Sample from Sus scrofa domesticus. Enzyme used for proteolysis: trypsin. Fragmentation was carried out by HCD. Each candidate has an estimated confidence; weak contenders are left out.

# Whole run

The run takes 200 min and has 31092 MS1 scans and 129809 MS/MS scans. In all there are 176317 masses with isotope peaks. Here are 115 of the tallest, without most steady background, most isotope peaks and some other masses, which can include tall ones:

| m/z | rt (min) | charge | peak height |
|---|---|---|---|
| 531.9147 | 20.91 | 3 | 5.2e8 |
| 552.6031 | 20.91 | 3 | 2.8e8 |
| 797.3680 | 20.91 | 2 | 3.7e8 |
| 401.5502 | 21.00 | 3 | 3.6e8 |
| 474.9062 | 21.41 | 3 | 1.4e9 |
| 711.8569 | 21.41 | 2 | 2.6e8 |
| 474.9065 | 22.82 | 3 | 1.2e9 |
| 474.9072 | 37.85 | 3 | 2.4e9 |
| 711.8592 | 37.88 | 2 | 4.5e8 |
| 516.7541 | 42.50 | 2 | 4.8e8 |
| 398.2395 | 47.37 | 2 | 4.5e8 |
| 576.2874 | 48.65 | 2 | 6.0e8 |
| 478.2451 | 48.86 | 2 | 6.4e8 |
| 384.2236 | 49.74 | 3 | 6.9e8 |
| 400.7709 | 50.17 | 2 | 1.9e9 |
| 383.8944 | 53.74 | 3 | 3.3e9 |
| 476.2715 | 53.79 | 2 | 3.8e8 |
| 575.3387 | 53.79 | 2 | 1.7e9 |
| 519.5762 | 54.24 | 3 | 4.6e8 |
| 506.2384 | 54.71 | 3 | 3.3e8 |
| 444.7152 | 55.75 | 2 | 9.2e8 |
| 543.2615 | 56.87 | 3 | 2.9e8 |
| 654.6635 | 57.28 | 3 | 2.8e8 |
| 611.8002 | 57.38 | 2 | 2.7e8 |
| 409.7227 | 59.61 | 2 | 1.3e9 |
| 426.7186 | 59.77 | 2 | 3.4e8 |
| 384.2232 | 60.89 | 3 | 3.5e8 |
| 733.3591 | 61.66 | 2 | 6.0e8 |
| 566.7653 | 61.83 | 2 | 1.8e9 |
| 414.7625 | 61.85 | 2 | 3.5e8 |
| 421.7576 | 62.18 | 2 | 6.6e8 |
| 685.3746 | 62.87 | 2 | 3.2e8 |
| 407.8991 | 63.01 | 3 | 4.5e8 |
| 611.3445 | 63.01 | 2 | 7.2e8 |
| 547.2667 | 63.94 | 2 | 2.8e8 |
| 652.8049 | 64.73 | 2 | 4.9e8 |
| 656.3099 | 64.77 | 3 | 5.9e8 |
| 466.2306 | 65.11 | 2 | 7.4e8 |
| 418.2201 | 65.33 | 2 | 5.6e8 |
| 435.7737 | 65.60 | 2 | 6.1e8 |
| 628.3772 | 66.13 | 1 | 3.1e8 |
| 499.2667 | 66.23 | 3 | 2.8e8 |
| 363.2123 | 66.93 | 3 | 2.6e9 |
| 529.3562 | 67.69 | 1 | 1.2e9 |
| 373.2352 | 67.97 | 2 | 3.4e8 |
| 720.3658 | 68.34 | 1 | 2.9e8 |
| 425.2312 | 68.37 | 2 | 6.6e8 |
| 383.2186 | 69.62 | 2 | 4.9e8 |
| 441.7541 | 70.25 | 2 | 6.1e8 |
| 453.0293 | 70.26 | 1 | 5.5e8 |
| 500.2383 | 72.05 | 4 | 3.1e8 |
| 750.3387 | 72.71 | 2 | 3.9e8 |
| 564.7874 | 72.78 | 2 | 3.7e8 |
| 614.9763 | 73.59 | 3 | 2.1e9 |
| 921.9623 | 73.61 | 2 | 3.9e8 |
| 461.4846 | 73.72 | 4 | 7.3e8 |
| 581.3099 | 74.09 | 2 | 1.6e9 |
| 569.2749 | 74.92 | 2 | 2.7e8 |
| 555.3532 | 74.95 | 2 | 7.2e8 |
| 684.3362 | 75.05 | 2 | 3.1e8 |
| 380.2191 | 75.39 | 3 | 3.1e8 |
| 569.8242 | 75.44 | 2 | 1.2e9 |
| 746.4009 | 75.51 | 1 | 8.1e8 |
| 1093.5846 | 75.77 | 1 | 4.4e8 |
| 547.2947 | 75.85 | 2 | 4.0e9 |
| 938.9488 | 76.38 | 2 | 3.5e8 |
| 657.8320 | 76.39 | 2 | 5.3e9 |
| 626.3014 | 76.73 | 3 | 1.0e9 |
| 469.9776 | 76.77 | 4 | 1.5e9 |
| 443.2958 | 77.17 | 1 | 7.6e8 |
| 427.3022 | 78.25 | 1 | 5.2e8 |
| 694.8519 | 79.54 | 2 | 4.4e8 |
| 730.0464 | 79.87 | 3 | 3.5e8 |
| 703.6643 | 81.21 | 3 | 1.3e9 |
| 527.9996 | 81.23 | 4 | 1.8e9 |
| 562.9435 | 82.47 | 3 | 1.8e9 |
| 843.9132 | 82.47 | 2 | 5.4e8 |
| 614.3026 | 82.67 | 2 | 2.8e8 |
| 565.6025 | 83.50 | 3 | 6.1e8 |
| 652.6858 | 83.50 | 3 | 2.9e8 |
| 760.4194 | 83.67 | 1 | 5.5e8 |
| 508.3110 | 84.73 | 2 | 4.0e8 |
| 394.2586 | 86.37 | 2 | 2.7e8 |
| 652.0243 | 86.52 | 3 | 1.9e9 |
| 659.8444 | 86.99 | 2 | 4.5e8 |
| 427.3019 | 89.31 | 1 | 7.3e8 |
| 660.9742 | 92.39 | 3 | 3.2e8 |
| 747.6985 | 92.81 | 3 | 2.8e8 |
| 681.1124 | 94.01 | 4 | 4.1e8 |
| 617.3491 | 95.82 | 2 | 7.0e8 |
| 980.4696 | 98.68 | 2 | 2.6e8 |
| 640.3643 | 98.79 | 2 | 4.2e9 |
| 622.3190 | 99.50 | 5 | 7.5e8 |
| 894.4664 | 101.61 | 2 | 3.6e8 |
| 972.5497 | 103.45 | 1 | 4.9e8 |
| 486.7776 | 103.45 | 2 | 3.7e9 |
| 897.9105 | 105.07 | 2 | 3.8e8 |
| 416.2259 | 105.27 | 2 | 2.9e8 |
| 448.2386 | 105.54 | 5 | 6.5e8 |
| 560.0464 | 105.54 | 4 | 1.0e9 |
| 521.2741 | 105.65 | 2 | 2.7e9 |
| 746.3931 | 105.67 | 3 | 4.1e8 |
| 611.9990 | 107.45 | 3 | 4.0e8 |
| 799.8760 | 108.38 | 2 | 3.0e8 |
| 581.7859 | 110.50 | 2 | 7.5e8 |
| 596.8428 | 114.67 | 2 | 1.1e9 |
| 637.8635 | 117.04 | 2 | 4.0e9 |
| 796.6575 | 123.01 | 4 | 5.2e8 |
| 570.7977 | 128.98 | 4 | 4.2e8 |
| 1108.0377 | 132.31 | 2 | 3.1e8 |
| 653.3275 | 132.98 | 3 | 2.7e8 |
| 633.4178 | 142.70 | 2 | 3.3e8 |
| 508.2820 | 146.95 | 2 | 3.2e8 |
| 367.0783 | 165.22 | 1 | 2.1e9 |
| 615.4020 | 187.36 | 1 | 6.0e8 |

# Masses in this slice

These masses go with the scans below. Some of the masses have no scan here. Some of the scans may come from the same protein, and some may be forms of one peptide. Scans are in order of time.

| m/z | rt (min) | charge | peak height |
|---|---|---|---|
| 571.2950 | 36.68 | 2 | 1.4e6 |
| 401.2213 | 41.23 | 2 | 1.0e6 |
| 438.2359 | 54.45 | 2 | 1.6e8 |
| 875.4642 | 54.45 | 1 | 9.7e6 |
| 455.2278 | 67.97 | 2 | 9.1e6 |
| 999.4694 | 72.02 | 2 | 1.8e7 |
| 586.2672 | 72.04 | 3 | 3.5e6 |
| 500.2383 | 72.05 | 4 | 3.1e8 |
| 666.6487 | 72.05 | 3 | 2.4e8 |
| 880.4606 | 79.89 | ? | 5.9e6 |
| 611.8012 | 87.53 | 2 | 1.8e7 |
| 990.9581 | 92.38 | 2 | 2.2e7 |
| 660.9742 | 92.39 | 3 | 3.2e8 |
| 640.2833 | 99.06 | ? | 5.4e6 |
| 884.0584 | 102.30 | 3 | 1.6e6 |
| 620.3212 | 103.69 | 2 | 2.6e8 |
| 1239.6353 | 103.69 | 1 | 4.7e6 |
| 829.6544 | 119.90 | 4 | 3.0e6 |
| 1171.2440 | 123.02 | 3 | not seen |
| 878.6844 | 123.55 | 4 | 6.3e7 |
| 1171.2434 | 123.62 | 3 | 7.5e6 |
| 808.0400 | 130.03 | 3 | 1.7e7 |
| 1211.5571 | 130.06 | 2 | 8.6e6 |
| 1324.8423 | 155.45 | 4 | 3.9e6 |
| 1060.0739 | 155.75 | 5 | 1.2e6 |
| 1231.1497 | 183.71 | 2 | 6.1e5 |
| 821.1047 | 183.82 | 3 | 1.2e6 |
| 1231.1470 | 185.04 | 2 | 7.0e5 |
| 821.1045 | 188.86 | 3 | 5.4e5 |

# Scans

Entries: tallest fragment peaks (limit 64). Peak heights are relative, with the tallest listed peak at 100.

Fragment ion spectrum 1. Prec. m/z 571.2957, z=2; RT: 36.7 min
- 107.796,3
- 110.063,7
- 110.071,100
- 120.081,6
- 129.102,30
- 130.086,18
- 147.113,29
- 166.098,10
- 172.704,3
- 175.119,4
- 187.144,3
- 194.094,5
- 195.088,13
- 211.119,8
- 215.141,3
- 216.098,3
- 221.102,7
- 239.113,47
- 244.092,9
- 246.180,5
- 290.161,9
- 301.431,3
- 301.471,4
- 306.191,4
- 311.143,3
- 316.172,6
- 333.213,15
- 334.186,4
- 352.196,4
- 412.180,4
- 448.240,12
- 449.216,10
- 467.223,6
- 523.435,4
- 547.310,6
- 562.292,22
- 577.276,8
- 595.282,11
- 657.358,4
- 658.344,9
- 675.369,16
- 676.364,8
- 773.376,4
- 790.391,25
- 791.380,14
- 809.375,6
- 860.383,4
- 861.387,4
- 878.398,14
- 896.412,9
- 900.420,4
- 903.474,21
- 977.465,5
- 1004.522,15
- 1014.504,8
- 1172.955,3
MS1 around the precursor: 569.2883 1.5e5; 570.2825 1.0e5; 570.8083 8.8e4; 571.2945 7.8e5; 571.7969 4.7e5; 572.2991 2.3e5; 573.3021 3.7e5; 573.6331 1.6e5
Top candidate: HTLN[Deamidated]QVDSVK
Reliability: near certain, 99%
Peak annotations: immonium H at 110.071; y1-H2O at 129.102; y1-NH3 at 130.086; y1 at 147.113; int(TL-CO) at 187.144; a2 at 211.119; int(TL) at 215.141; int(N[Deamidated]Q-CO) at 216.098; b2-H2O at 221.102; b2 at 239.113; int(N[Deamidated]Q) at 244.092; y2 at 246.180; y3 at 333.213; b3-H2O at 334.186; b3 at 352.196; y4 at 448.240; b4-H2O at 449.216; b4 at 467.223; y5 at 547.310; precursor-H2O 2+ at 562.292; b5-H2O at 577.276; b5 at 595.282; y6-H2O at 657.358; y6-NH3 at 658.344; y6 at 675.369; y7-NH3 at 773.376; y7 at 790.391; b7 at 809.375; b8-H2O at 878.398; b8 at 896.412; y8 at 903.474; b9-H2O at 977.465; y9 at 1004.522

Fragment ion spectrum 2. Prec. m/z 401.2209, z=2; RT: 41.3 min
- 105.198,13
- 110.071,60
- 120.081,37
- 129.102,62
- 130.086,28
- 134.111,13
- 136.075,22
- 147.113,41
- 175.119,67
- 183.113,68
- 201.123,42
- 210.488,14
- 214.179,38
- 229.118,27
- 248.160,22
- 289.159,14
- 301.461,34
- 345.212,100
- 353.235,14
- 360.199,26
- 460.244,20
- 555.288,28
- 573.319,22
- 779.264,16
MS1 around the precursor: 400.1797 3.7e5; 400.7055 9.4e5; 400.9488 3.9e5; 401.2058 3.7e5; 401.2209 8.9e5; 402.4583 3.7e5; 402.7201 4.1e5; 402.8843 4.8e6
Top candidate: EVIDPTK
Reliability: near certain, 99%
Peak annotations: y1-H2O at 129.102; y1-NH3 at 130.086; y1 at 147.113; a2 at 201.123; b2 at 229.118; y2 at 248.160; y3 at 345.212; y4 at 460.244; y5 at 573.319

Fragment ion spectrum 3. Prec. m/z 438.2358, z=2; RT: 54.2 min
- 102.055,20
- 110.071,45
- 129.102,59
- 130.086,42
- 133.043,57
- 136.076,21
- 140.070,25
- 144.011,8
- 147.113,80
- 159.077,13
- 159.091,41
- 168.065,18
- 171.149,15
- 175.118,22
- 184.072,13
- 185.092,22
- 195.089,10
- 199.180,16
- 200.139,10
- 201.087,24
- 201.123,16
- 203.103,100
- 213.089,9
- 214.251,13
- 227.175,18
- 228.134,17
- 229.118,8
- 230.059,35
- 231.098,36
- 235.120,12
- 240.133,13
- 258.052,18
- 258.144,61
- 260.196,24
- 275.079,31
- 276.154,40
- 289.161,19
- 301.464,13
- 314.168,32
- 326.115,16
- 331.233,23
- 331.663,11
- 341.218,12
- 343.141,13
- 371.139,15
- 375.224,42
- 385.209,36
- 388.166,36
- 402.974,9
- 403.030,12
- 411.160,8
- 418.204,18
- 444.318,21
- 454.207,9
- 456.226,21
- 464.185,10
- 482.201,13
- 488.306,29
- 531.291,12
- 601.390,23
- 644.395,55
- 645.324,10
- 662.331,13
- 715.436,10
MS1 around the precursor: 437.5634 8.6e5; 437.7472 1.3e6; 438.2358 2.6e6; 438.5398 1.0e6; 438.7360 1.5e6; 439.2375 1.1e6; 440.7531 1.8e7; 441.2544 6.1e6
Top candidate: C[Carbamidomethyl]NLLVEK
Reliability: near certain, 99%
Peak annotations: immonium E at 102.055; y1-H2O at 129.102; y1-NH3 at 130.086; a1 at 133.043; y1 at 147.113; b2-NH3 at 258.052; y2-H2O at 258.144; b2 at 275.079; y2 at 276.154; int(NLL) at 341.218; b3-NH3 at 371.139; y3 at 375.224; b3 at 388.166; y4 at 488.306; y5 at 601.390; y6 at 715.436

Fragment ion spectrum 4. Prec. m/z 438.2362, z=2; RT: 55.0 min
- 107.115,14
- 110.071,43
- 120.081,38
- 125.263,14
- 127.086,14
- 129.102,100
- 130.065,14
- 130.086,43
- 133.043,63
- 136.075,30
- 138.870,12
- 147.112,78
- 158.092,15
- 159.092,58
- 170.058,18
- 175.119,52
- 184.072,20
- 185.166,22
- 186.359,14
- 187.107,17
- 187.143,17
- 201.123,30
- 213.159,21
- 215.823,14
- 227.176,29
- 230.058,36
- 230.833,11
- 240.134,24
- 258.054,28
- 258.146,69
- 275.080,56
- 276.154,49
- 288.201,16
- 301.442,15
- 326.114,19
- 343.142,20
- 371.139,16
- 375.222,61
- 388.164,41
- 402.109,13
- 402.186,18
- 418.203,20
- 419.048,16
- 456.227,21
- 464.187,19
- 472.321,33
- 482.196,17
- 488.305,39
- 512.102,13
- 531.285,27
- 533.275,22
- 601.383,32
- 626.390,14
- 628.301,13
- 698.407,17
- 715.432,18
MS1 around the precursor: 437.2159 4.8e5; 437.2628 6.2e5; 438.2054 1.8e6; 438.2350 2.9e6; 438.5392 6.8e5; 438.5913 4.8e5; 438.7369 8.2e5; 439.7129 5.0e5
The same precursor as scan 3. The peaks in common include that scan's b2, b3, y1, y2, y3, y4, y5 and y6.
Top candidate: C[Carbamidomethyl]NLLVEK
Reliability: near certain, 99%
Peak annotations: y1-H2O at 129.102; y1-NH3 at 130.086; a1 at 133.043; y1 at 147.112; b2-NH3 at 258.054; y2-H2O at 258.146; b2 at 275.080; y2 at 276.154; b3-NH3 at 371.139; y3 at 375.222; b3 at 388.164; y4 at 488.305; y5 at 601.383; y6-NH3 at 698.407; y6 at 715.432

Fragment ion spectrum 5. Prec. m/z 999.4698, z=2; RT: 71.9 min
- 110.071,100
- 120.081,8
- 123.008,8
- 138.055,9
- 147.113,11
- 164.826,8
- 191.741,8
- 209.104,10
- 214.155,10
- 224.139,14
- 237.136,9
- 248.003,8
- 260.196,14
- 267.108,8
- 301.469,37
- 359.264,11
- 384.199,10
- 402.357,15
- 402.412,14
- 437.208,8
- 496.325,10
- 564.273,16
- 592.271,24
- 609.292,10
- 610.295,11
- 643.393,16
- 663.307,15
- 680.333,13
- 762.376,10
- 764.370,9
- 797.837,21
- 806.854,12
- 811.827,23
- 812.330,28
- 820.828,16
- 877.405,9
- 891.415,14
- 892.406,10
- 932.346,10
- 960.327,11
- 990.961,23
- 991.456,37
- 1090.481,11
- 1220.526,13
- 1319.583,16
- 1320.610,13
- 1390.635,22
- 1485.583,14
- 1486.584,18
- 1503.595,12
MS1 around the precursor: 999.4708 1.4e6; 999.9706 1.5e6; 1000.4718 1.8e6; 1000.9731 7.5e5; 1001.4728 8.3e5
Top candidate: QLTEHAVEGDC[Carbamidomethyl]DFHVLK
Reliability: near certain, 99%
Peak annotations: immonium H at 110.071; immonium F at 120.081; y1 at 147.113; int(HA) at 209.104; a2 at 214.155; b2-H2O at 224.139; int(HV) at 237.136; y2 at 260.196; int(EH) at 267.108; y3 at 359.264; int(FHV) at 384.199; y4 at 496.325; b5-NH3 at 592.271; b5 at 609.292; y5 at 643.393; b6-NH3 at 663.307; b6 at 680.333; b7-NH3 at 762.376; b14-NH3 2+ at 811.827; b14-NH3 2+ isotope at 812.330; b8-NH3 at 891.415; precursor-NH3 2+ at 990.961; precursor-NH3 2+ isotope at 991.456; y9 at 1090.481; b13-NH3 at 1485.583; b13-NH3 isotope at 1486.584

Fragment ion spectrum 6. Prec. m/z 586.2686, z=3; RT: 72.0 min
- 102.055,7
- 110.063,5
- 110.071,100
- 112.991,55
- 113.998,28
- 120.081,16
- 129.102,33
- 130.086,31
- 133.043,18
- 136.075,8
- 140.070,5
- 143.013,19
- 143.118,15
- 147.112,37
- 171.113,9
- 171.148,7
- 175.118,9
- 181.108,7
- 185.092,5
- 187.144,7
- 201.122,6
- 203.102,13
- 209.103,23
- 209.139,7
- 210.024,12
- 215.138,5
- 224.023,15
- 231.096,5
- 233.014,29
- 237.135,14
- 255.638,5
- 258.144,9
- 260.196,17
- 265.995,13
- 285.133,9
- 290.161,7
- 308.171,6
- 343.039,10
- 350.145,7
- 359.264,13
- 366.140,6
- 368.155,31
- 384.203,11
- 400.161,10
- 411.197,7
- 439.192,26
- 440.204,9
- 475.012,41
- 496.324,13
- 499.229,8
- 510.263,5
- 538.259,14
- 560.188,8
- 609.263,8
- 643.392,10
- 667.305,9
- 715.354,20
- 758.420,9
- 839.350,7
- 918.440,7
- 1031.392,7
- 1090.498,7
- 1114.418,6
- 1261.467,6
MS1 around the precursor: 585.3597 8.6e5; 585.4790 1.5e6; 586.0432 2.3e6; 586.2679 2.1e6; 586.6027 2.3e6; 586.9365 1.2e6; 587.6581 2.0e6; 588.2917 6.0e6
Compared with scan 5, the neutral mass is about 241.14 Da lighter. The two peak together, so the shorter may have broken off the longer in the ion source. Shared peaks include scan 5's y1, y2, y3, y4, y5 and y9. Moved by the same mass: that scan's b5 to 368.155 (b3 here), b6 to 439.192 (b4 here).
Top candidate: TEHAVEGDC[Carbamidomethyl]DFHVLK
Reliability: near certain, 99%
Peak annotations: immonium E at 102.055; immonium H at 110.071; immonium F at 120.081; y1-H2O at 129.102; y1-NH3 at 130.086; immonium C(cam) at 133.043; int(AV-CO) at 143.118; y1 at 147.112; int(AV) at 171.113; int(HA-CO) at 181.108; a2 at 203.102; int(HA) at 209.103; int(HV-CO) at 209.139; b2 at 231.096; int(HV) at 237.135; y2 at 260.196; int(FH) at 285.133; int(HAV) at 308.171; b3-H2O at 350.145; y3 at 359.264; b3 at 368.155; int(FHV) at 384.203; int(DFH) at 400.161; a4 at 411.197; b4 at 439.192; y4 at 496.324; int(DFHV) at 499.229; a5 at 510.263; b5 at 538.259; int(C[Carbamidomethyl]DFH) at 560.188; y5 at 643.392; b6 at 667.305; y6 at 758.420; b8 at 839.350; y7 at 918.440; y9 at 1090.498; b10 at 1114.418; b11 at 1261.467

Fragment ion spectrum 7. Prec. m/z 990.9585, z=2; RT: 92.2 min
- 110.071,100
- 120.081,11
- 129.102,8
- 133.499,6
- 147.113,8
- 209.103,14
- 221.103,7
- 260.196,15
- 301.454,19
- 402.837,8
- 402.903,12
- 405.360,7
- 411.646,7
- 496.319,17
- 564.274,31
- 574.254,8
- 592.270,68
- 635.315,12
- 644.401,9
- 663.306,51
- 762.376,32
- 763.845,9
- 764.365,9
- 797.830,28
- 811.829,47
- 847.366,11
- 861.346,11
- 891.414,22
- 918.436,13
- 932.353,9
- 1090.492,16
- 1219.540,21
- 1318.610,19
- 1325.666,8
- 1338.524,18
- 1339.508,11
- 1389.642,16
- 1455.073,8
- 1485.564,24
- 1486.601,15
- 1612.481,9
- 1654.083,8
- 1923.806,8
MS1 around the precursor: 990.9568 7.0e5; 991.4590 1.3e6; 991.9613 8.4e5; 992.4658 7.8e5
Against scan 5, the neutral mass is about 17.02 Da lighter. Shared peaks include scan 5's y1, y2, y4 and y9. Shifted by that mass: that scan's b5 to 592.270, b6 to 663.306.
Top candidate: [Gln->pyro-Glu]-QLTEHAVEGDC[Carbamidomethyl]DFHVLK
Reliability: near certain, 99%
Peak annotations: immonium H at 110.071; immonium F at 120.081; y1-H2O at 129.102; y1 at 147.113; int(HA) at 209.103; y2 at 260.196; y4 at 496.319; a5 at 564.274; b5-H2O at 574.254; b5 at 592.270; a6 at 635.315; b6 at 663.306; b7 at 762.376; y13 2+ at 763.845; b14 2+ at 811.829; b8 at 891.414; y7 at 918.436; y9 at 1090.492; y10 at 1219.540; y11 at 1318.610; b12 at 1338.524; y12 at 1389.642

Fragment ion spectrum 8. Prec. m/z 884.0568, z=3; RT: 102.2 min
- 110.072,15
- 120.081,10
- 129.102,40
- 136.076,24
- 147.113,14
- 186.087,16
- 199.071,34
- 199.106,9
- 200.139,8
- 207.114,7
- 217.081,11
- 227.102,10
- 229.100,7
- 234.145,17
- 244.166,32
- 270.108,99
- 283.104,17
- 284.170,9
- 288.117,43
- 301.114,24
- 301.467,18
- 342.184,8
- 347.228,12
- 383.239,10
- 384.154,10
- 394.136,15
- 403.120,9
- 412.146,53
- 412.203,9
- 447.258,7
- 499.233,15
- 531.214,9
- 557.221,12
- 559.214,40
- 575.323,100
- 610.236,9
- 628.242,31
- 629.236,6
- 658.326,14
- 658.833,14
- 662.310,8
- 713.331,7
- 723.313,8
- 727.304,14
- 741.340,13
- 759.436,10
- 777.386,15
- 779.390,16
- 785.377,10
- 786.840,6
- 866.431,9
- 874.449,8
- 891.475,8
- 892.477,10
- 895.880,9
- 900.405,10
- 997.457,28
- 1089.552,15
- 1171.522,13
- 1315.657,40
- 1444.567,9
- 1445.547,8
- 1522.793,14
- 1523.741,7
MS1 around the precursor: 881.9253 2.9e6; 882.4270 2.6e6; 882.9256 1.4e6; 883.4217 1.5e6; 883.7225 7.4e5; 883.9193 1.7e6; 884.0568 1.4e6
Top candidate: [Gln->pyro-Glu]-QDGQFSVLFAKC[Carbamidomethyl]DSSPDSAEDVHK
Reliability: very likely, 90%
Peak annotations: immonium H at 110.072; immonium F at 120.081; y1-H2O at 129.102; y1 at 147.113; a2 at 199.071; int(SAE-H2O) at 270.108; y2 at 284.170; int(SAE) at 288.117; int(DGQ) at 301.114; y3 at 383.239; a4 at 384.154; b4-H2O at 394.136; b4 at 412.146; int(FSVL) at 447.258; y9 2+ at 499.233; b5 at 559.214; b7-H2O at 727.304; y7 at 785.377; y8 at 900.405; y9 at 997.457; y11 at 1171.522

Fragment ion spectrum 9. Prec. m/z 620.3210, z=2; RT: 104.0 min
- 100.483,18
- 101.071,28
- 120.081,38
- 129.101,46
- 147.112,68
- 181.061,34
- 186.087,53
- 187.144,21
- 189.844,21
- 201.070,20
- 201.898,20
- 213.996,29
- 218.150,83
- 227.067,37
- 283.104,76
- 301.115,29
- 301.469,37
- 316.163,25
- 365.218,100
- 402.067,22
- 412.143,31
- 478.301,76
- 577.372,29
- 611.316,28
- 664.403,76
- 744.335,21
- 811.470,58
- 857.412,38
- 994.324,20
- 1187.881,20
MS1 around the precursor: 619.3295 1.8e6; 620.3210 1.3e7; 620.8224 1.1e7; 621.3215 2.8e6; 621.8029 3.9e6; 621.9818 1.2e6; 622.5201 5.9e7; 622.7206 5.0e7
Top candidate: QDGQFSVLFAK
Reliability: near certain, 99%
Peak annotations: a1 at 101.071; immonium F at 120.081; y1-H2O at 129.101; y1 at 147.112; int(GQ) at 186.087; y2 at 218.150; b2-NH3 at 227.067; b3-H2O at 283.104; b3 at 301.115; y3 at 365.218; b4-NH3 at 412.143; y4 at 478.301; y5 at 577.372; precursor-H2O 2+ at 611.316; y6 at 664.403; b7-H2O at 744.335; y7 at 811.470; b8-H2O at 857.412

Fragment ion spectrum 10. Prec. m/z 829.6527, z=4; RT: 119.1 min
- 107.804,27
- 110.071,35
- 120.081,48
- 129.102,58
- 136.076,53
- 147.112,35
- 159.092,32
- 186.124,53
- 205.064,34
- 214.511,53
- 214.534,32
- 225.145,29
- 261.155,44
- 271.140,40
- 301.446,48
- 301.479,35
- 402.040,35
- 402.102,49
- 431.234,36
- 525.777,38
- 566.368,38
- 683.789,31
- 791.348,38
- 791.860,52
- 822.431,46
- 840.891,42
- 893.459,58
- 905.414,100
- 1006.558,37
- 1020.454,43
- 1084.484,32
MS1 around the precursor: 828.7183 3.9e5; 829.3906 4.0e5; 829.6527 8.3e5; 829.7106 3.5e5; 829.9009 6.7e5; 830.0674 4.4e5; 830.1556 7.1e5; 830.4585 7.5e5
Top candidate: HGPILGYREPAC[Carbamidomethyl]DDVETEQAALAAVDYINK
Reliability: very likely, 90%
Peak annotations: immonium H at 110.071; y1-H2O at 129.102; immonium Y at 136.076; y1 at 147.112; y2 at 261.155; int(QAA) at 271.140; b14 2+ at 791.348; y7 at 822.431; b15 2+ at 840.891; y8 at 893.459; b16 2+ at 905.414; y9 at 1006.558; b18 2+ at 1020.454; b19 2+ at 1084.484

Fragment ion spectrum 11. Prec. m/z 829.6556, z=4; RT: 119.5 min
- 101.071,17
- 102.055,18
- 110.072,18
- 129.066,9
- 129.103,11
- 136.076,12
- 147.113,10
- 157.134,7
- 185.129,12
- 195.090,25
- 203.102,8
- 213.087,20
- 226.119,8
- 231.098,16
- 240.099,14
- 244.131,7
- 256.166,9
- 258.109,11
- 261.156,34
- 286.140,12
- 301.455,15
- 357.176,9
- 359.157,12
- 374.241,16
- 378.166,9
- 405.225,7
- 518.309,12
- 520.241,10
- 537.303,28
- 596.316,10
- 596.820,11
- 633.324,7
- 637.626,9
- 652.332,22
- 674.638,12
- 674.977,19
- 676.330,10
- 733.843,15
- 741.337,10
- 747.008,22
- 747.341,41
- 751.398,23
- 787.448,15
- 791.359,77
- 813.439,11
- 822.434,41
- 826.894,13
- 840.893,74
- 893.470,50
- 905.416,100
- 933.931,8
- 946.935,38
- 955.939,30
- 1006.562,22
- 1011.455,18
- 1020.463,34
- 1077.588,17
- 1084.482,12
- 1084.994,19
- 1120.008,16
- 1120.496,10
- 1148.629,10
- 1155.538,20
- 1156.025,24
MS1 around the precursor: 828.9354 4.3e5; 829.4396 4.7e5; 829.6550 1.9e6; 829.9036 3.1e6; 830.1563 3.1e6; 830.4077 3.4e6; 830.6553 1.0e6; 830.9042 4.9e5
Same precursor as scan 10 and at about the same time. The peaks in common include that scan's b16 2+, b18 2+, b19 2+, y1, y2, y7, y8 and y9.
Top candidate: HGPILGYREPAC[Carbamidomethyl]DDVETEQAALAAVDYINK
Reliability: near certain, 99%
Peak annotations: immonium Q at 101.071; immonium E at 102.055; immonium H at 110.072; y1-H2O at 129.103; immonium Y at 136.076; y1 at 147.113; int(AL-CO) at 157.134; int(AL) at 185.129; b2 at 195.090; int(ET-CO) at 203.102; int(ET-H2O) at 213.087; int(ET) at 231.098; int(EQ-H2O) at 240.099; y2-NH3 at 244.131; int(AAL) at 256.166; int(EQ) at 258.109; y2 at 261.156; int(AVD) at 286.140; int(AAVD) at 357.176; int(TEQ) at 359.157; y3 at 374.241; int(VDY) at 378.166; b4 at 405.225; b5 at 518.309; y4 at 537.303; b11 2+ at 596.316; b11 2+ isotope at 596.820; b17 3+ at 637.626; y5 at 652.332; b12 2+ at 676.330; b13 2+ at 733.843; b20 3+ at 747.008; b20 3+ isotope at 747.341; y6 at 751.398; b14 2+ at 791.359; y7 at 822.434; b15 2+ at 840.893; y8 at 893.470; b16 2+ at 905.416; b17-H2O 2+ at 946.935; b17 2+ at 955.939; y9 at 1006.562; b18-H2O 2+ at 1011.455; b18 2+ at 1020.463; y10 at 1077.588; b19 2+ at 1084.482; b20 2+ at 1120.008; y11 at 1148.629; b21 2+ at 1155.538

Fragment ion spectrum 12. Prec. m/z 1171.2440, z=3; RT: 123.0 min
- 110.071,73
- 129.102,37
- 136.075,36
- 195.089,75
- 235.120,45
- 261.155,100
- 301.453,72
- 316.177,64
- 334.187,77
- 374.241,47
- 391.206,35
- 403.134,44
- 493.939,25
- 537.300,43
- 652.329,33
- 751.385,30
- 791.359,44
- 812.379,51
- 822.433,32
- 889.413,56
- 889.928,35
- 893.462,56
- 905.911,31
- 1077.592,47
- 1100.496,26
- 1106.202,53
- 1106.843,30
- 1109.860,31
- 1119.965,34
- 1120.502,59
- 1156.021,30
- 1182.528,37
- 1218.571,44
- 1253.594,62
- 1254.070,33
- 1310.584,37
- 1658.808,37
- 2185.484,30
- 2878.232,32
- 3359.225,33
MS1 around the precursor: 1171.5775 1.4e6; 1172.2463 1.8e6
Relative to scan 11, this peptide measures about 196.12 Da heavier. Recurring here: scan 11's y2, y3, y4, y5, y6, y7, y8 and y10. Moved by the same mass, divided by the ion's charge: scan 11's b2 to 391.206 (b4 here), b14 2+ to 889.413 (b16 2+ here), b19 2+ to 1182.528 (b21 2+ here), b21 2+ to 1253.594 (b23 2+ here).
Top candidate: VPHGPILGYREPAC[Carbamidomethyl]DDVETEQAALAAVDYINK
Reliability: very likely, 90%
Peak annotations: immonium H at 110.071; y1-H2O at 129.102; immonium Y at 136.075; int(HG) at 195.089; int(PH) at 235.120; y2 at 261.155; b3-H2O at 316.177; b3 at 334.187; y3 at 374.241; b4 at 391.206; y4 at 537.300; y5 at 652.329; y6 at 751.385; y7 at 822.433; b16 2+ at 889.413; y8 at 893.462; y10 at 1077.592; b21 2+ at 1182.528; b23 2+ at 1253.594

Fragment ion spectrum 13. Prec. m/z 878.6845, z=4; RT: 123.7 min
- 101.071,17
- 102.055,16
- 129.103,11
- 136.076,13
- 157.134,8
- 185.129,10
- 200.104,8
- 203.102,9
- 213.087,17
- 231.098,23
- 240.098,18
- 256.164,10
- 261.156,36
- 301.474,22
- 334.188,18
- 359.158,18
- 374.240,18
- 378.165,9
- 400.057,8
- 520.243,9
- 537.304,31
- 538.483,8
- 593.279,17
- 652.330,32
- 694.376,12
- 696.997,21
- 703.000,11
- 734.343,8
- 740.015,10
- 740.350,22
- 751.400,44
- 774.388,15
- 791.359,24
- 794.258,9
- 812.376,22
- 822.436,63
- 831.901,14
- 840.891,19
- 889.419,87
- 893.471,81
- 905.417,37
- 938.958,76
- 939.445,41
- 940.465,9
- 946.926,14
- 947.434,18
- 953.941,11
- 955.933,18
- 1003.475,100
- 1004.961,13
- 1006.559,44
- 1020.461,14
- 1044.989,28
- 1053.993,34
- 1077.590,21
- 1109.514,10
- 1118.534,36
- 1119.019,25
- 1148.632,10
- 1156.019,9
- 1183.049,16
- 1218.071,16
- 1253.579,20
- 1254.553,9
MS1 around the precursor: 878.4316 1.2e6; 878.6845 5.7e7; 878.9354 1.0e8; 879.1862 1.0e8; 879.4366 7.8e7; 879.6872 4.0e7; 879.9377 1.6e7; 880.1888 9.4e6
The same neutral mass as scan 12, at another charge. The peaks in common include scan 12's y2, y3, y4, y5, y6, y7, y8 and y10.
Top candidate: VPHGPILGYREPAC[Carbamidomethyl]DDVETEQAALAAVDYINK
Reliability: near certain, 99%
Peak annotations: immonium Q at 101.071; immonium E at 102.055; y1-H2O at 129.103; immonium Y at 136.076; int(AL-CO) at 157.134; int(AL) at 185.129; int(QA) at 200.104; int(ET-CO) at 203.102; int(ET-H2O) at 213.087; int(ET) at 231.098; int(AAL) at 256.164; y2 at 261.156; b3 at 334.188; int(TEQ) at 359.158; y3 at 374.240; int(VDY) at 378.165; y4 at 537.304; b16 3+ at 593.279; y5 at 652.330; b13 2+ at 694.376; b19 3+ at 703.000; y6 at 751.400; b14 2+ at 774.388; b22 3+ at 812.376; y7 at 822.436; b15 2+ at 831.901; b16 2+ at 889.419; y8 at 893.471; b17 2+ at 938.958; b18 2+ at 1003.475; y9 at 1006.559; b19-H2O 2+ at 1044.989; b19 2+ at 1053.993; y10 at 1077.590; b20-H2O 2+ at 1109.514; b20 2+ at 1118.534; y11 at 1148.632; b22 2+ at 1218.071; b23 2+ at 1253.579

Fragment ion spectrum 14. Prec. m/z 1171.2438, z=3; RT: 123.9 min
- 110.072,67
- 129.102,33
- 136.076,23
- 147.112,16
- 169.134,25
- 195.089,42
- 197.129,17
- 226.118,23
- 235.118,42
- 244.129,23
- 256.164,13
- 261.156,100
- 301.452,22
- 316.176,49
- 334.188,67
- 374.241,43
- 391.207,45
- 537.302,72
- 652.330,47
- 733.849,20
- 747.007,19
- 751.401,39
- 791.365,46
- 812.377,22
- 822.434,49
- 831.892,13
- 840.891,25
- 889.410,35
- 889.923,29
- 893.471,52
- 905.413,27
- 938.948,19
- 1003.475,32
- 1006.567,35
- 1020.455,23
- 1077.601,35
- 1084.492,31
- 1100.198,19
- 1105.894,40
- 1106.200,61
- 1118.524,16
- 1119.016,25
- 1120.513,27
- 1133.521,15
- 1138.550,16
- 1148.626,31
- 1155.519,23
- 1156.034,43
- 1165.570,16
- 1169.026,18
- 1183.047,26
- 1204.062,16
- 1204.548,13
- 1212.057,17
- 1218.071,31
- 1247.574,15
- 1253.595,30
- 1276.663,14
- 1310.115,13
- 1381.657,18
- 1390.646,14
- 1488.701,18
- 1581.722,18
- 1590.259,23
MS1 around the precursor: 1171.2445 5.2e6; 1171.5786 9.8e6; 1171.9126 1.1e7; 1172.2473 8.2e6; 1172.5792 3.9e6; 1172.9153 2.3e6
Same precursor as scan 12. The peaks in common include scan 12's y2, y3, y4, y5, y6, y7, y8 and y10.
Top candidate: VPHGPILGYREPAC[Carbamidomethyl]DDVETEQAALAAVDYINK
Reliability: near certain, 99%
Peak annotations: immonium H at 110.072; y1-H2O at 129.102; immonium Y at 136.076; y1 at 147.112; a2 at 169.134; int(HG) at 195.089; b2 at 197.129; int(PH) at 235.118; y2-NH3 at 244.129; int(AAL) at 256.164; y2 at 261.156; b3-H2O at 316.176; b3 at 334.188; y3 at 374.241; b4 at 391.207; y4 at 537.302; y5 at 652.330; y6 at 751.401; y7 at 822.434; b15 2+ at 831.892; b16 2+ at 889.410; y8 at 893.471; b17 2+ at 938.948; b18 2+ at 1003.475; y9 at 1006.567; y10 at 1077.601; b20 2+ at 1118.524; y11 at 1148.626; precursor-NH3 3+ at 1165.570; b22 2+ at 1218.071; b23 2+ at 1253.595; b24 2+ at 1310.115; y25-H2O 2+ at 1390.646

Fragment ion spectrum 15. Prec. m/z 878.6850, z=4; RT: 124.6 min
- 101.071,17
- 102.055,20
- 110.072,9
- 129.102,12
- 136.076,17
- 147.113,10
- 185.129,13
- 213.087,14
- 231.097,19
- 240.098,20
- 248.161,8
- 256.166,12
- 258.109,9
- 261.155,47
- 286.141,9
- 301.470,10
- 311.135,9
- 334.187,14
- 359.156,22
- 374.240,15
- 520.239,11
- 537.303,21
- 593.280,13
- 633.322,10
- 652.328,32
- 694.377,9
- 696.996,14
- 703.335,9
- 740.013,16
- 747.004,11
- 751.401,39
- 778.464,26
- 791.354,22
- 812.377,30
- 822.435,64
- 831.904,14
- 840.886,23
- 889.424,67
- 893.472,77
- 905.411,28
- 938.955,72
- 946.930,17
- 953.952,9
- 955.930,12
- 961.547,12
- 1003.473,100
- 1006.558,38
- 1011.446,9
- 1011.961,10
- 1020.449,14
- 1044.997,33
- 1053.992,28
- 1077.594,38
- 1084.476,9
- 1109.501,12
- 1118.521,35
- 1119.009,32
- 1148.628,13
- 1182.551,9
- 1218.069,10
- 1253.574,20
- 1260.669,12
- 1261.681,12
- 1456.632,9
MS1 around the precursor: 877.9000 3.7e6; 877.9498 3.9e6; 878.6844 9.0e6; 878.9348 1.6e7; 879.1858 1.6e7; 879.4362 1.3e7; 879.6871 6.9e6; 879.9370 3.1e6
Same neutral mass as scan 12, at another charge, but 2 min later. Shared peaks include that scan's y2, y3, y4, y5, y6, y7, y8 and y10.
Top candidate: VPHGPILGYREPAC[Carbamidomethyl]DDVETEQAALAAVDYINK
Reliability: near certain, 99%
Peak annotations: immonium Q at 101.071; immonium E at 102.055; immonium H at 110.072; y1-H2O at 129.102; immonium Y at 136.076; y1 at 147.113; int(AL) at 185.129; int(ET-H2O) at 213.087; int(ET) at 231.097; int(EQ-H2O) at 240.098; int(AAL) at 256.166; int(EQ) at 258.109; y2 at 261.155; int(AVD) at 286.141; b3 at 334.187; int(TEQ) at 359.156; y3 at 374.240; y4 at 537.303; b16 3+ at 593.280; y5 at 652.328; b13 2+ at 694.377; y6 at 751.401; b22 3+ at 812.377; y7 at 822.435; b15 2+ at 831.904; b16 2+ at 889.424; y8 at 893.472; b17 2+ at 938.955; b18 2+ at 1003.473; y9 at 1006.558; b19-H2O 2+ at 1044.997; b19 2+ at 1053.992; y10 at 1077.594; b20 2+ at 1118.521; y11 at 1148.628; b21 2+ at 1182.551; b22 2+ at 1218.069; b23 2+ at 1253.574

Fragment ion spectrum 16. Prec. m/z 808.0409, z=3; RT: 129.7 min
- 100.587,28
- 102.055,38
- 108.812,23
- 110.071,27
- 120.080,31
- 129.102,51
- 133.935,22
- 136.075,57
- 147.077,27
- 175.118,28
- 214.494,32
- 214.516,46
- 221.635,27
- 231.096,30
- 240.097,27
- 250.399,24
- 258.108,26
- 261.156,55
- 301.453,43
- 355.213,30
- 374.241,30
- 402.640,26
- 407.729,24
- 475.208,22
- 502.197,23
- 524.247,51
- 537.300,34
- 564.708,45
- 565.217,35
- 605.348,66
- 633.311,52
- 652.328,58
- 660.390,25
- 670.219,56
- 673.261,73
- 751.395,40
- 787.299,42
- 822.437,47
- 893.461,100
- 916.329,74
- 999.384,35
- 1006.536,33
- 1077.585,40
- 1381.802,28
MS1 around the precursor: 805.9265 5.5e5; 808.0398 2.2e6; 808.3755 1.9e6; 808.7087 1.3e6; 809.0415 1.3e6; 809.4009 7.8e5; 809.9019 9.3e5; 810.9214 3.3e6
Against scan 10, this peptide measures about 893.48 Da lighter. The peaks in common include scan 10's y2, y7 and y8.
Top candidate: EPAC[Carbamidomethyl]DDVETEQAALAAVDYINK
Reliability: very likely, 90%
Peak annotations: a1 at 102.055; y1-H2O at 129.102; immonium Y at 136.075; int(ET) at 231.096; int(EQ-H2O) at 240.097; int(EQ) at 258.108; y2 at 261.156; y3 at 374.241; y4 at 537.300; y5 at 652.328; b6-H2O at 670.219; y6 at 751.395; b7 at 787.299; y7 at 822.437; y8 at 893.461; b8 at 916.329; b9-H2O at 999.384; y10 at 1077.585

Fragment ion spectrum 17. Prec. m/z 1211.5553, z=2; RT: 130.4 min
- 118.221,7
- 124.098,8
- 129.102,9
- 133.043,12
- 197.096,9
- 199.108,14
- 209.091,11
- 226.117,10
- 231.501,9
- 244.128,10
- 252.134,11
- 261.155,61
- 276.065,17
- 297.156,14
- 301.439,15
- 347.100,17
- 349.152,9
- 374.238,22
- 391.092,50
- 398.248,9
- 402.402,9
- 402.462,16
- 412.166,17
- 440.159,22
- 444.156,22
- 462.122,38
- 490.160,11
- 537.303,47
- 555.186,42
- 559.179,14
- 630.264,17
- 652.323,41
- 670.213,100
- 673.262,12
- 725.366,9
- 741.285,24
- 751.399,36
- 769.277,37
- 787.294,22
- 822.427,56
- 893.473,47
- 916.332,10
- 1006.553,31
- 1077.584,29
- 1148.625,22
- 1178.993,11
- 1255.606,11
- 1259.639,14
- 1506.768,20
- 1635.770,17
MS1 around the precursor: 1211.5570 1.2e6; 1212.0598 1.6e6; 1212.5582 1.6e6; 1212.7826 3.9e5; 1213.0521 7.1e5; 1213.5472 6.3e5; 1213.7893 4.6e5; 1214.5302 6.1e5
The same neutral mass as scan 16, in a different charge state. The peaks in common include that scan's y2, y3, y4, y5, y6, y7, y8 and y10.
Top candidate: EPAC[Carbamidomethyl]DDVETEQAALAAVDYINK
Reliability: near certain, 99%
Peak annotations: y1-H2O at 129.102; immonium C(cam) at 133.043; a2 at 199.108; b2-H2O at 209.091; y2-NH3 at 244.128; y2 at 261.155; int(C[Carbamidomethyl]D) at 276.065; int(AC[Carbamidomethyl]D) at 347.100; y3 at 374.238; int(C[Carbamidomethyl]DD) at 391.092; b4-H2O at 440.159; int(PAC[Carbamidomethyl]D) at 444.156; int(C[Carbamidomethyl]DDV) at 490.160; y4 at 537.303; b5-H2O at 555.186; int(PAC[Carbamidomethyl]DD) at 559.179; y5 at 652.323; b6-H2O at 670.213; y6 at 751.399; b7-H2O at 769.277; b7 at 787.294; y7 at 822.427; y8 at 893.473; b8 at 916.332; y9 at 1006.553; y10 at 1077.584; y11 at 1148.625; y12-NH3 at 1259.639; y14 at 1506.768

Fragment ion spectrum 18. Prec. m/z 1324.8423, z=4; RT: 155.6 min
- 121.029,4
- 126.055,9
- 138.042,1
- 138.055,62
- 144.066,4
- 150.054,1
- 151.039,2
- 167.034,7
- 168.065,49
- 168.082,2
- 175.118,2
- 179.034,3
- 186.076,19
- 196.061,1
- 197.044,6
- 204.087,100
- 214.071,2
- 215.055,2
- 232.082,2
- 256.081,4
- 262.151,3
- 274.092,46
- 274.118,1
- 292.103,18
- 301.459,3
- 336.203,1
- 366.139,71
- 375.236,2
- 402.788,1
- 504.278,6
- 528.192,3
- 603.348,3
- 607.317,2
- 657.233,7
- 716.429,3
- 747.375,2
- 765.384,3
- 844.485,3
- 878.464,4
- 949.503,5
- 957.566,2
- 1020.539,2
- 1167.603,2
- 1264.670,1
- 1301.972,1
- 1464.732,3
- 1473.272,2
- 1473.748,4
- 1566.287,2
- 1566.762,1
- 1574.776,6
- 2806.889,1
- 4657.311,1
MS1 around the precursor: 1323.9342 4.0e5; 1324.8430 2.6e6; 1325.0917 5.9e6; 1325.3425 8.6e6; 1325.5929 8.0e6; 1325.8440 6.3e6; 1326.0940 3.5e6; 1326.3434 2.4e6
Top candidate: VVHAAESALAAFNAQSNGSYLQLVEISR carrying about 2351 Da of N-glycan of unsettled composition
Reliability: very likely, 90%
Peak annotations: HexNAc fragment at 138.055; HexNAc fragment at 144.066; HexNAc-2H2O at 168.065; y1 at 175.118; HexNAc-H2O at 186.076; HexNAc at 204.087; y2 at 262.151; b3 at 336.203; HexHexNAc at 366.139; y3 at 375.236; y4 at 504.278; Hex2HexNAc at 528.192; y5 at 603.348; b6 at 607.317; y6 at 716.429; b8-H2O at 747.375; b8 at 765.384; y7 at 844.485; b9 at 878.464; b10 at 949.503; y8 at 957.566; b11 at 1020.539; b12 at 1167.603; y11 at 1264.670; Y0 2+ at 1473.272; Y1 2+ at 1574.776

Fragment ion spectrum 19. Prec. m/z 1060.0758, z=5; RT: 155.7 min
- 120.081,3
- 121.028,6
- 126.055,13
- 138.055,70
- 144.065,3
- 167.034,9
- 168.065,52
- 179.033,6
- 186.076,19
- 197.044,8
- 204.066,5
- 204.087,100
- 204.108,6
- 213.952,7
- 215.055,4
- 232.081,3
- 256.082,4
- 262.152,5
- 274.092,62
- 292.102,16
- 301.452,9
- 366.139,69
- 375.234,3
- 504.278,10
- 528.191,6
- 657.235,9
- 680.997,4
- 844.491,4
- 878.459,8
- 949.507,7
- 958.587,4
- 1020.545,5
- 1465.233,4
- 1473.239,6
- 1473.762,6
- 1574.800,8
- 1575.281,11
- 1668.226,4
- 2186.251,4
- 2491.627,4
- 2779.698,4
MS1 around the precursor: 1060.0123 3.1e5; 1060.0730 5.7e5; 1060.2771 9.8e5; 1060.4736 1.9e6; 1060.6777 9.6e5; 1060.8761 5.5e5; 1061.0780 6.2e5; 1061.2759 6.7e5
Top candidate: VVHAAESALAAFNAQSNGSYLQLVEISR, glycosylated (about 2351 Da of glycan, composition uncertain)
Reliability: very likely, 90%
Peak annotations: immonium F at 120.081; HexNAc fragment at 138.055; HexNAc fragment at 144.065; HexNAc-2H2O at 168.065; HexNAc-H2O at 186.076; HexNAc at 204.087; y2 at 262.152; NeuAc-H2O at 274.092; NeuAc at 292.102; HexHexNAc at 366.139; y3 at 375.234; y4 at 504.278; Hex2HexNAc at 528.191; HexHexNAcNeuAc at 657.235; y7 at 844.491; b9 at 878.459; b10 at 949.507; b11 at 1020.545; Y0 2+ at 1473.239; Y1 2+ at 1574.800

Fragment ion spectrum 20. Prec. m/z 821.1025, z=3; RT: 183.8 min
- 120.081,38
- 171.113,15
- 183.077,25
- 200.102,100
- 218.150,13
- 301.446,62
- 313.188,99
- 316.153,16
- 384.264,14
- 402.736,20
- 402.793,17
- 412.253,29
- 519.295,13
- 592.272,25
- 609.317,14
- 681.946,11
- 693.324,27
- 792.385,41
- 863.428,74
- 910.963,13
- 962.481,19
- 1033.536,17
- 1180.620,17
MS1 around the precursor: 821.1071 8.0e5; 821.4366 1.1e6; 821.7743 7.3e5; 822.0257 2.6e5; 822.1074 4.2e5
Top candidate: AQLVPLSASVSVEFAVAVTDC[Carbamidomethyl]VAK
Reliability: very likely, 90%
Peak annotations: immonium F at 120.081; int(AV) at 171.113; b2-NH3 at 183.077; b2 at 200.102; y2 at 218.150; b3 at 313.188; b4 at 412.253; y5 at 592.272; y6 at 693.324; y7 at 792.385; y8 at 863.428; y9 at 962.481; y10 at 1033.536; y11 at 1180.620

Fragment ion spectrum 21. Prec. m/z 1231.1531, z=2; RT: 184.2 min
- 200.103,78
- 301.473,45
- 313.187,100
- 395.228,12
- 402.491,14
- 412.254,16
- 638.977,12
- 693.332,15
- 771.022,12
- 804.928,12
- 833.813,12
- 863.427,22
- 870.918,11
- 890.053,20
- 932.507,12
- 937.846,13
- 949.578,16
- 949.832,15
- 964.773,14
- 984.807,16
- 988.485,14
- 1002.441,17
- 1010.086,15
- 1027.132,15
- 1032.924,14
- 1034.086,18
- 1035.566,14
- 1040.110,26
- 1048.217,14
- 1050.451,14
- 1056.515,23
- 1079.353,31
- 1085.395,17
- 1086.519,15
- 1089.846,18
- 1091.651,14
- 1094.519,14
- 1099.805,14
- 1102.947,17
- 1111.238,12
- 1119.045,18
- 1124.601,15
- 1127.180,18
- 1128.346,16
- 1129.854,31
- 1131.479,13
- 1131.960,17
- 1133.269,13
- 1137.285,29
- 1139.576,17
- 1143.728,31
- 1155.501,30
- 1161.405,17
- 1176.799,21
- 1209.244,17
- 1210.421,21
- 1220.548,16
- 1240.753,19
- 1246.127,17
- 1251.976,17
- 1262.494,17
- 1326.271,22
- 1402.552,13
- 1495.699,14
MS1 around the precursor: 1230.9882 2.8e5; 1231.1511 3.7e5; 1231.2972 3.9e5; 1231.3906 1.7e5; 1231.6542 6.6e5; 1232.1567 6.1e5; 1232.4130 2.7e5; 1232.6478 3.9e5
Same neutral mass as scan 20, in a different charge state and at about the same time. Recurring here: scan 20's b2, b3, b4 and y8.
Top candidate: AQLVPLSASVSVEFAVAVTDC[Carbamidomethyl]VAK
Reliability: toss-up, 60%
Peak annotations: b2 at 200.103; b3 at 313.187; b4-NH3 at 395.228; b4 at 412.254; y8 at 863.427

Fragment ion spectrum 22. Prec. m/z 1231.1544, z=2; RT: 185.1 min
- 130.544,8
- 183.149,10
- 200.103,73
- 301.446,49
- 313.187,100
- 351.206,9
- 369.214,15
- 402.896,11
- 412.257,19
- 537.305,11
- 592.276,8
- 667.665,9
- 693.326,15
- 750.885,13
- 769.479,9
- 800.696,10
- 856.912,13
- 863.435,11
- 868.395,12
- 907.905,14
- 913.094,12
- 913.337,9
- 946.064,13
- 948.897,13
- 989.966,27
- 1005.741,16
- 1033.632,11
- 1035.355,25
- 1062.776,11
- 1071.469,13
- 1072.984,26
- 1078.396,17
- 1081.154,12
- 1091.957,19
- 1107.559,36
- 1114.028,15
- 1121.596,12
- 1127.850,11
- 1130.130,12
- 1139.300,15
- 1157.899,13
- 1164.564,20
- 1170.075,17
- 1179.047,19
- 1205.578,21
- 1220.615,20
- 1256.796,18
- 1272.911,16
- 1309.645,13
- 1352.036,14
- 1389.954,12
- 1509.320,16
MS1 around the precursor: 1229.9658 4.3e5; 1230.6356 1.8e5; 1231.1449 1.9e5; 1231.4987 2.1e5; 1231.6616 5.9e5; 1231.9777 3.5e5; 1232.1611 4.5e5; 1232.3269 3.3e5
The same neutral mass as scan 20, at another charge. Shared peaks include scan 20's b2, b3, b4, y5, y6 and y8.
Top candidate: AQLVPLSASVSVEFAVAVTDC[Carbamidomethyl]VAK
Reliability: very likely, 90%
Peak annotations: b2 at 200.103; b3 at 313.187; int(PLSA) at 369.214; b4 at 412.257; y5 at 592.276; y6 at 693.326; y8 at 863.435; y12 at 1309.645

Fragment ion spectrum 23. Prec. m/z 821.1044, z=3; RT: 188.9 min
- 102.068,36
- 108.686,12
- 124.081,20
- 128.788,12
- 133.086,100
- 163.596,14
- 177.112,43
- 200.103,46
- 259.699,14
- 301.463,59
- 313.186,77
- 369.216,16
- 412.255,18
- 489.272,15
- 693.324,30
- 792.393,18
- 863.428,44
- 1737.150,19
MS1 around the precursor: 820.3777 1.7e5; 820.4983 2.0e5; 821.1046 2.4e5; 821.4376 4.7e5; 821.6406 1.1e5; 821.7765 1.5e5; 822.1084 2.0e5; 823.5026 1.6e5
Same neutral mass as scan 22, in a different charge state, but 4 min later. Recurring here: that scan's b2, b3, b4, y6 and y8.
Top candidate: AQLVPLSASVSVEFAVAVTDC[Carbamidomethyl]VAK
Reliability: very likely, 90%
Peak annotations: b2 at 200.103; b3 at 313.186; int(PLSA) at 369.216; b4 at 412.255; y6 at 693.324; y7 at 792.393; y8 at 863.428

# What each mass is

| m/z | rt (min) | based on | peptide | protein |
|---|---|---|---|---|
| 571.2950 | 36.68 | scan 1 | HTLN[Deamidated]QVDSVK | AHSG |
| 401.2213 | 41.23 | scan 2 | EVIDPTK | a variant or close relative of AHSG |
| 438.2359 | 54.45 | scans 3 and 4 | C[Carbamidomethyl]NLLVEK | AHSG |
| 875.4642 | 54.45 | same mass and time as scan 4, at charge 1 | C[Carbamidomethyl]NLLVEK | AHSG |
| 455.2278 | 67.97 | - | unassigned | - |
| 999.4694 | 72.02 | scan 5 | QLTEHAVEGDC[Carbamidomethyl]DFHVLK | AHSG |
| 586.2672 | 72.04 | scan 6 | TEHAVEGDC[Carbamidomethyl]DFHVLK | AHSG |
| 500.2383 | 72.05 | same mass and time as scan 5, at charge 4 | QLTEHAVEGDC[Carbamidomethyl]DFHVLK | AHSG |
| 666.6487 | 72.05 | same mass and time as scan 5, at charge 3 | QLTEHAVEGDC[Carbamidomethyl]DFHVLK | AHSG |
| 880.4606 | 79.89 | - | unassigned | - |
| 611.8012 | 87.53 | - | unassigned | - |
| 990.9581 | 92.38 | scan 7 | [Gln->pyro-Glu]-QLTEHAVEGDC[Carbamidomethyl]DFHVLK | AHSG |
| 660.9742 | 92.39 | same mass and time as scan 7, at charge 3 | [Gln->pyro-Glu]-QLTEHAVEGDC[Carbamidomethyl]DFHVLK | AHSG |
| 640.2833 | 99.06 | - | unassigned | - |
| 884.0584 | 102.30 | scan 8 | [Gln->pyro-Glu]-QDGQFSVLFAKC[Carbamidomethyl]DSSPDSAEDVHK | AHSG |
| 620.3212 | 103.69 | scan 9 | QDGQFSVLFAK | AHSG |
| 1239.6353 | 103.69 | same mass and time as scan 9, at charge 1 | QDGQFSVLFAK | AHSG |
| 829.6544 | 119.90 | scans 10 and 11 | HGPILGYREPAC[Carbamidomethyl]DDVETEQAALAAVDYINK | AHSG |
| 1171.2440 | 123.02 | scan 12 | VPHGPILGYREPAC[Carbamidomethyl]DDVETEQAALAAVDYINK | AHSG |
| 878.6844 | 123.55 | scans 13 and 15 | VPHGPILGYREPAC[Carbamidomethyl]DDVETEQAALAAVDYINK | AHSG |
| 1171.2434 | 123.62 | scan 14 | VPHGPILGYREPAC[Carbamidomethyl]DDVETEQAALAAVDYINK | AHSG |
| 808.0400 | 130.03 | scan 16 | EPAC[Carbamidomethyl]DDVETEQAALAAVDYINK | AHSG |
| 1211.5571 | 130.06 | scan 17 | EPAC[Carbamidomethyl]DDVETEQAALAAVDYINK | AHSG |
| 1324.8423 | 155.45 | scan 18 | VVHAAESALAAFNAQSNGSYLQLVEISR, glycosylated (about 2351 Da of glycan, composition uncertain) | AHSG |
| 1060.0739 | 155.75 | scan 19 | VVHAAESALAAFNAQSNGSYLQLVEISR with an N-glycan of about 2351 Da, composition not settled | AHSG |
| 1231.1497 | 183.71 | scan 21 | AQLVPLSASVSVEFAVAVTDC[Carbamidomethyl]VAK (uncertain) | AHSG, if the peptide is right |
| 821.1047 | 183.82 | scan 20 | AQLVPLSASVSVEFAVAVTDC[Carbamidomethyl]VAK | AHSG |
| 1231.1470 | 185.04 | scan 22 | AQLVPLSASVSVEFAVAVTDC[Carbamidomethyl]VAK | AHSG |
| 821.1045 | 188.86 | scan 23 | AQLVPLSASVSVEFAVAVTDC[Carbamidomethyl]VAK | AHSG |

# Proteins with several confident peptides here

- Scans 1, 2, 3, 4, 5, 6, 7, 8, 9, 10, 11, 12, 13, 14, 15, 16, 17, 18, 19, 20, 22 and 23: 12 peptides of Alpha-2-HS-glycoprotein (AHSG, P29700) or of its close relatives. Scan 21 may belong here too.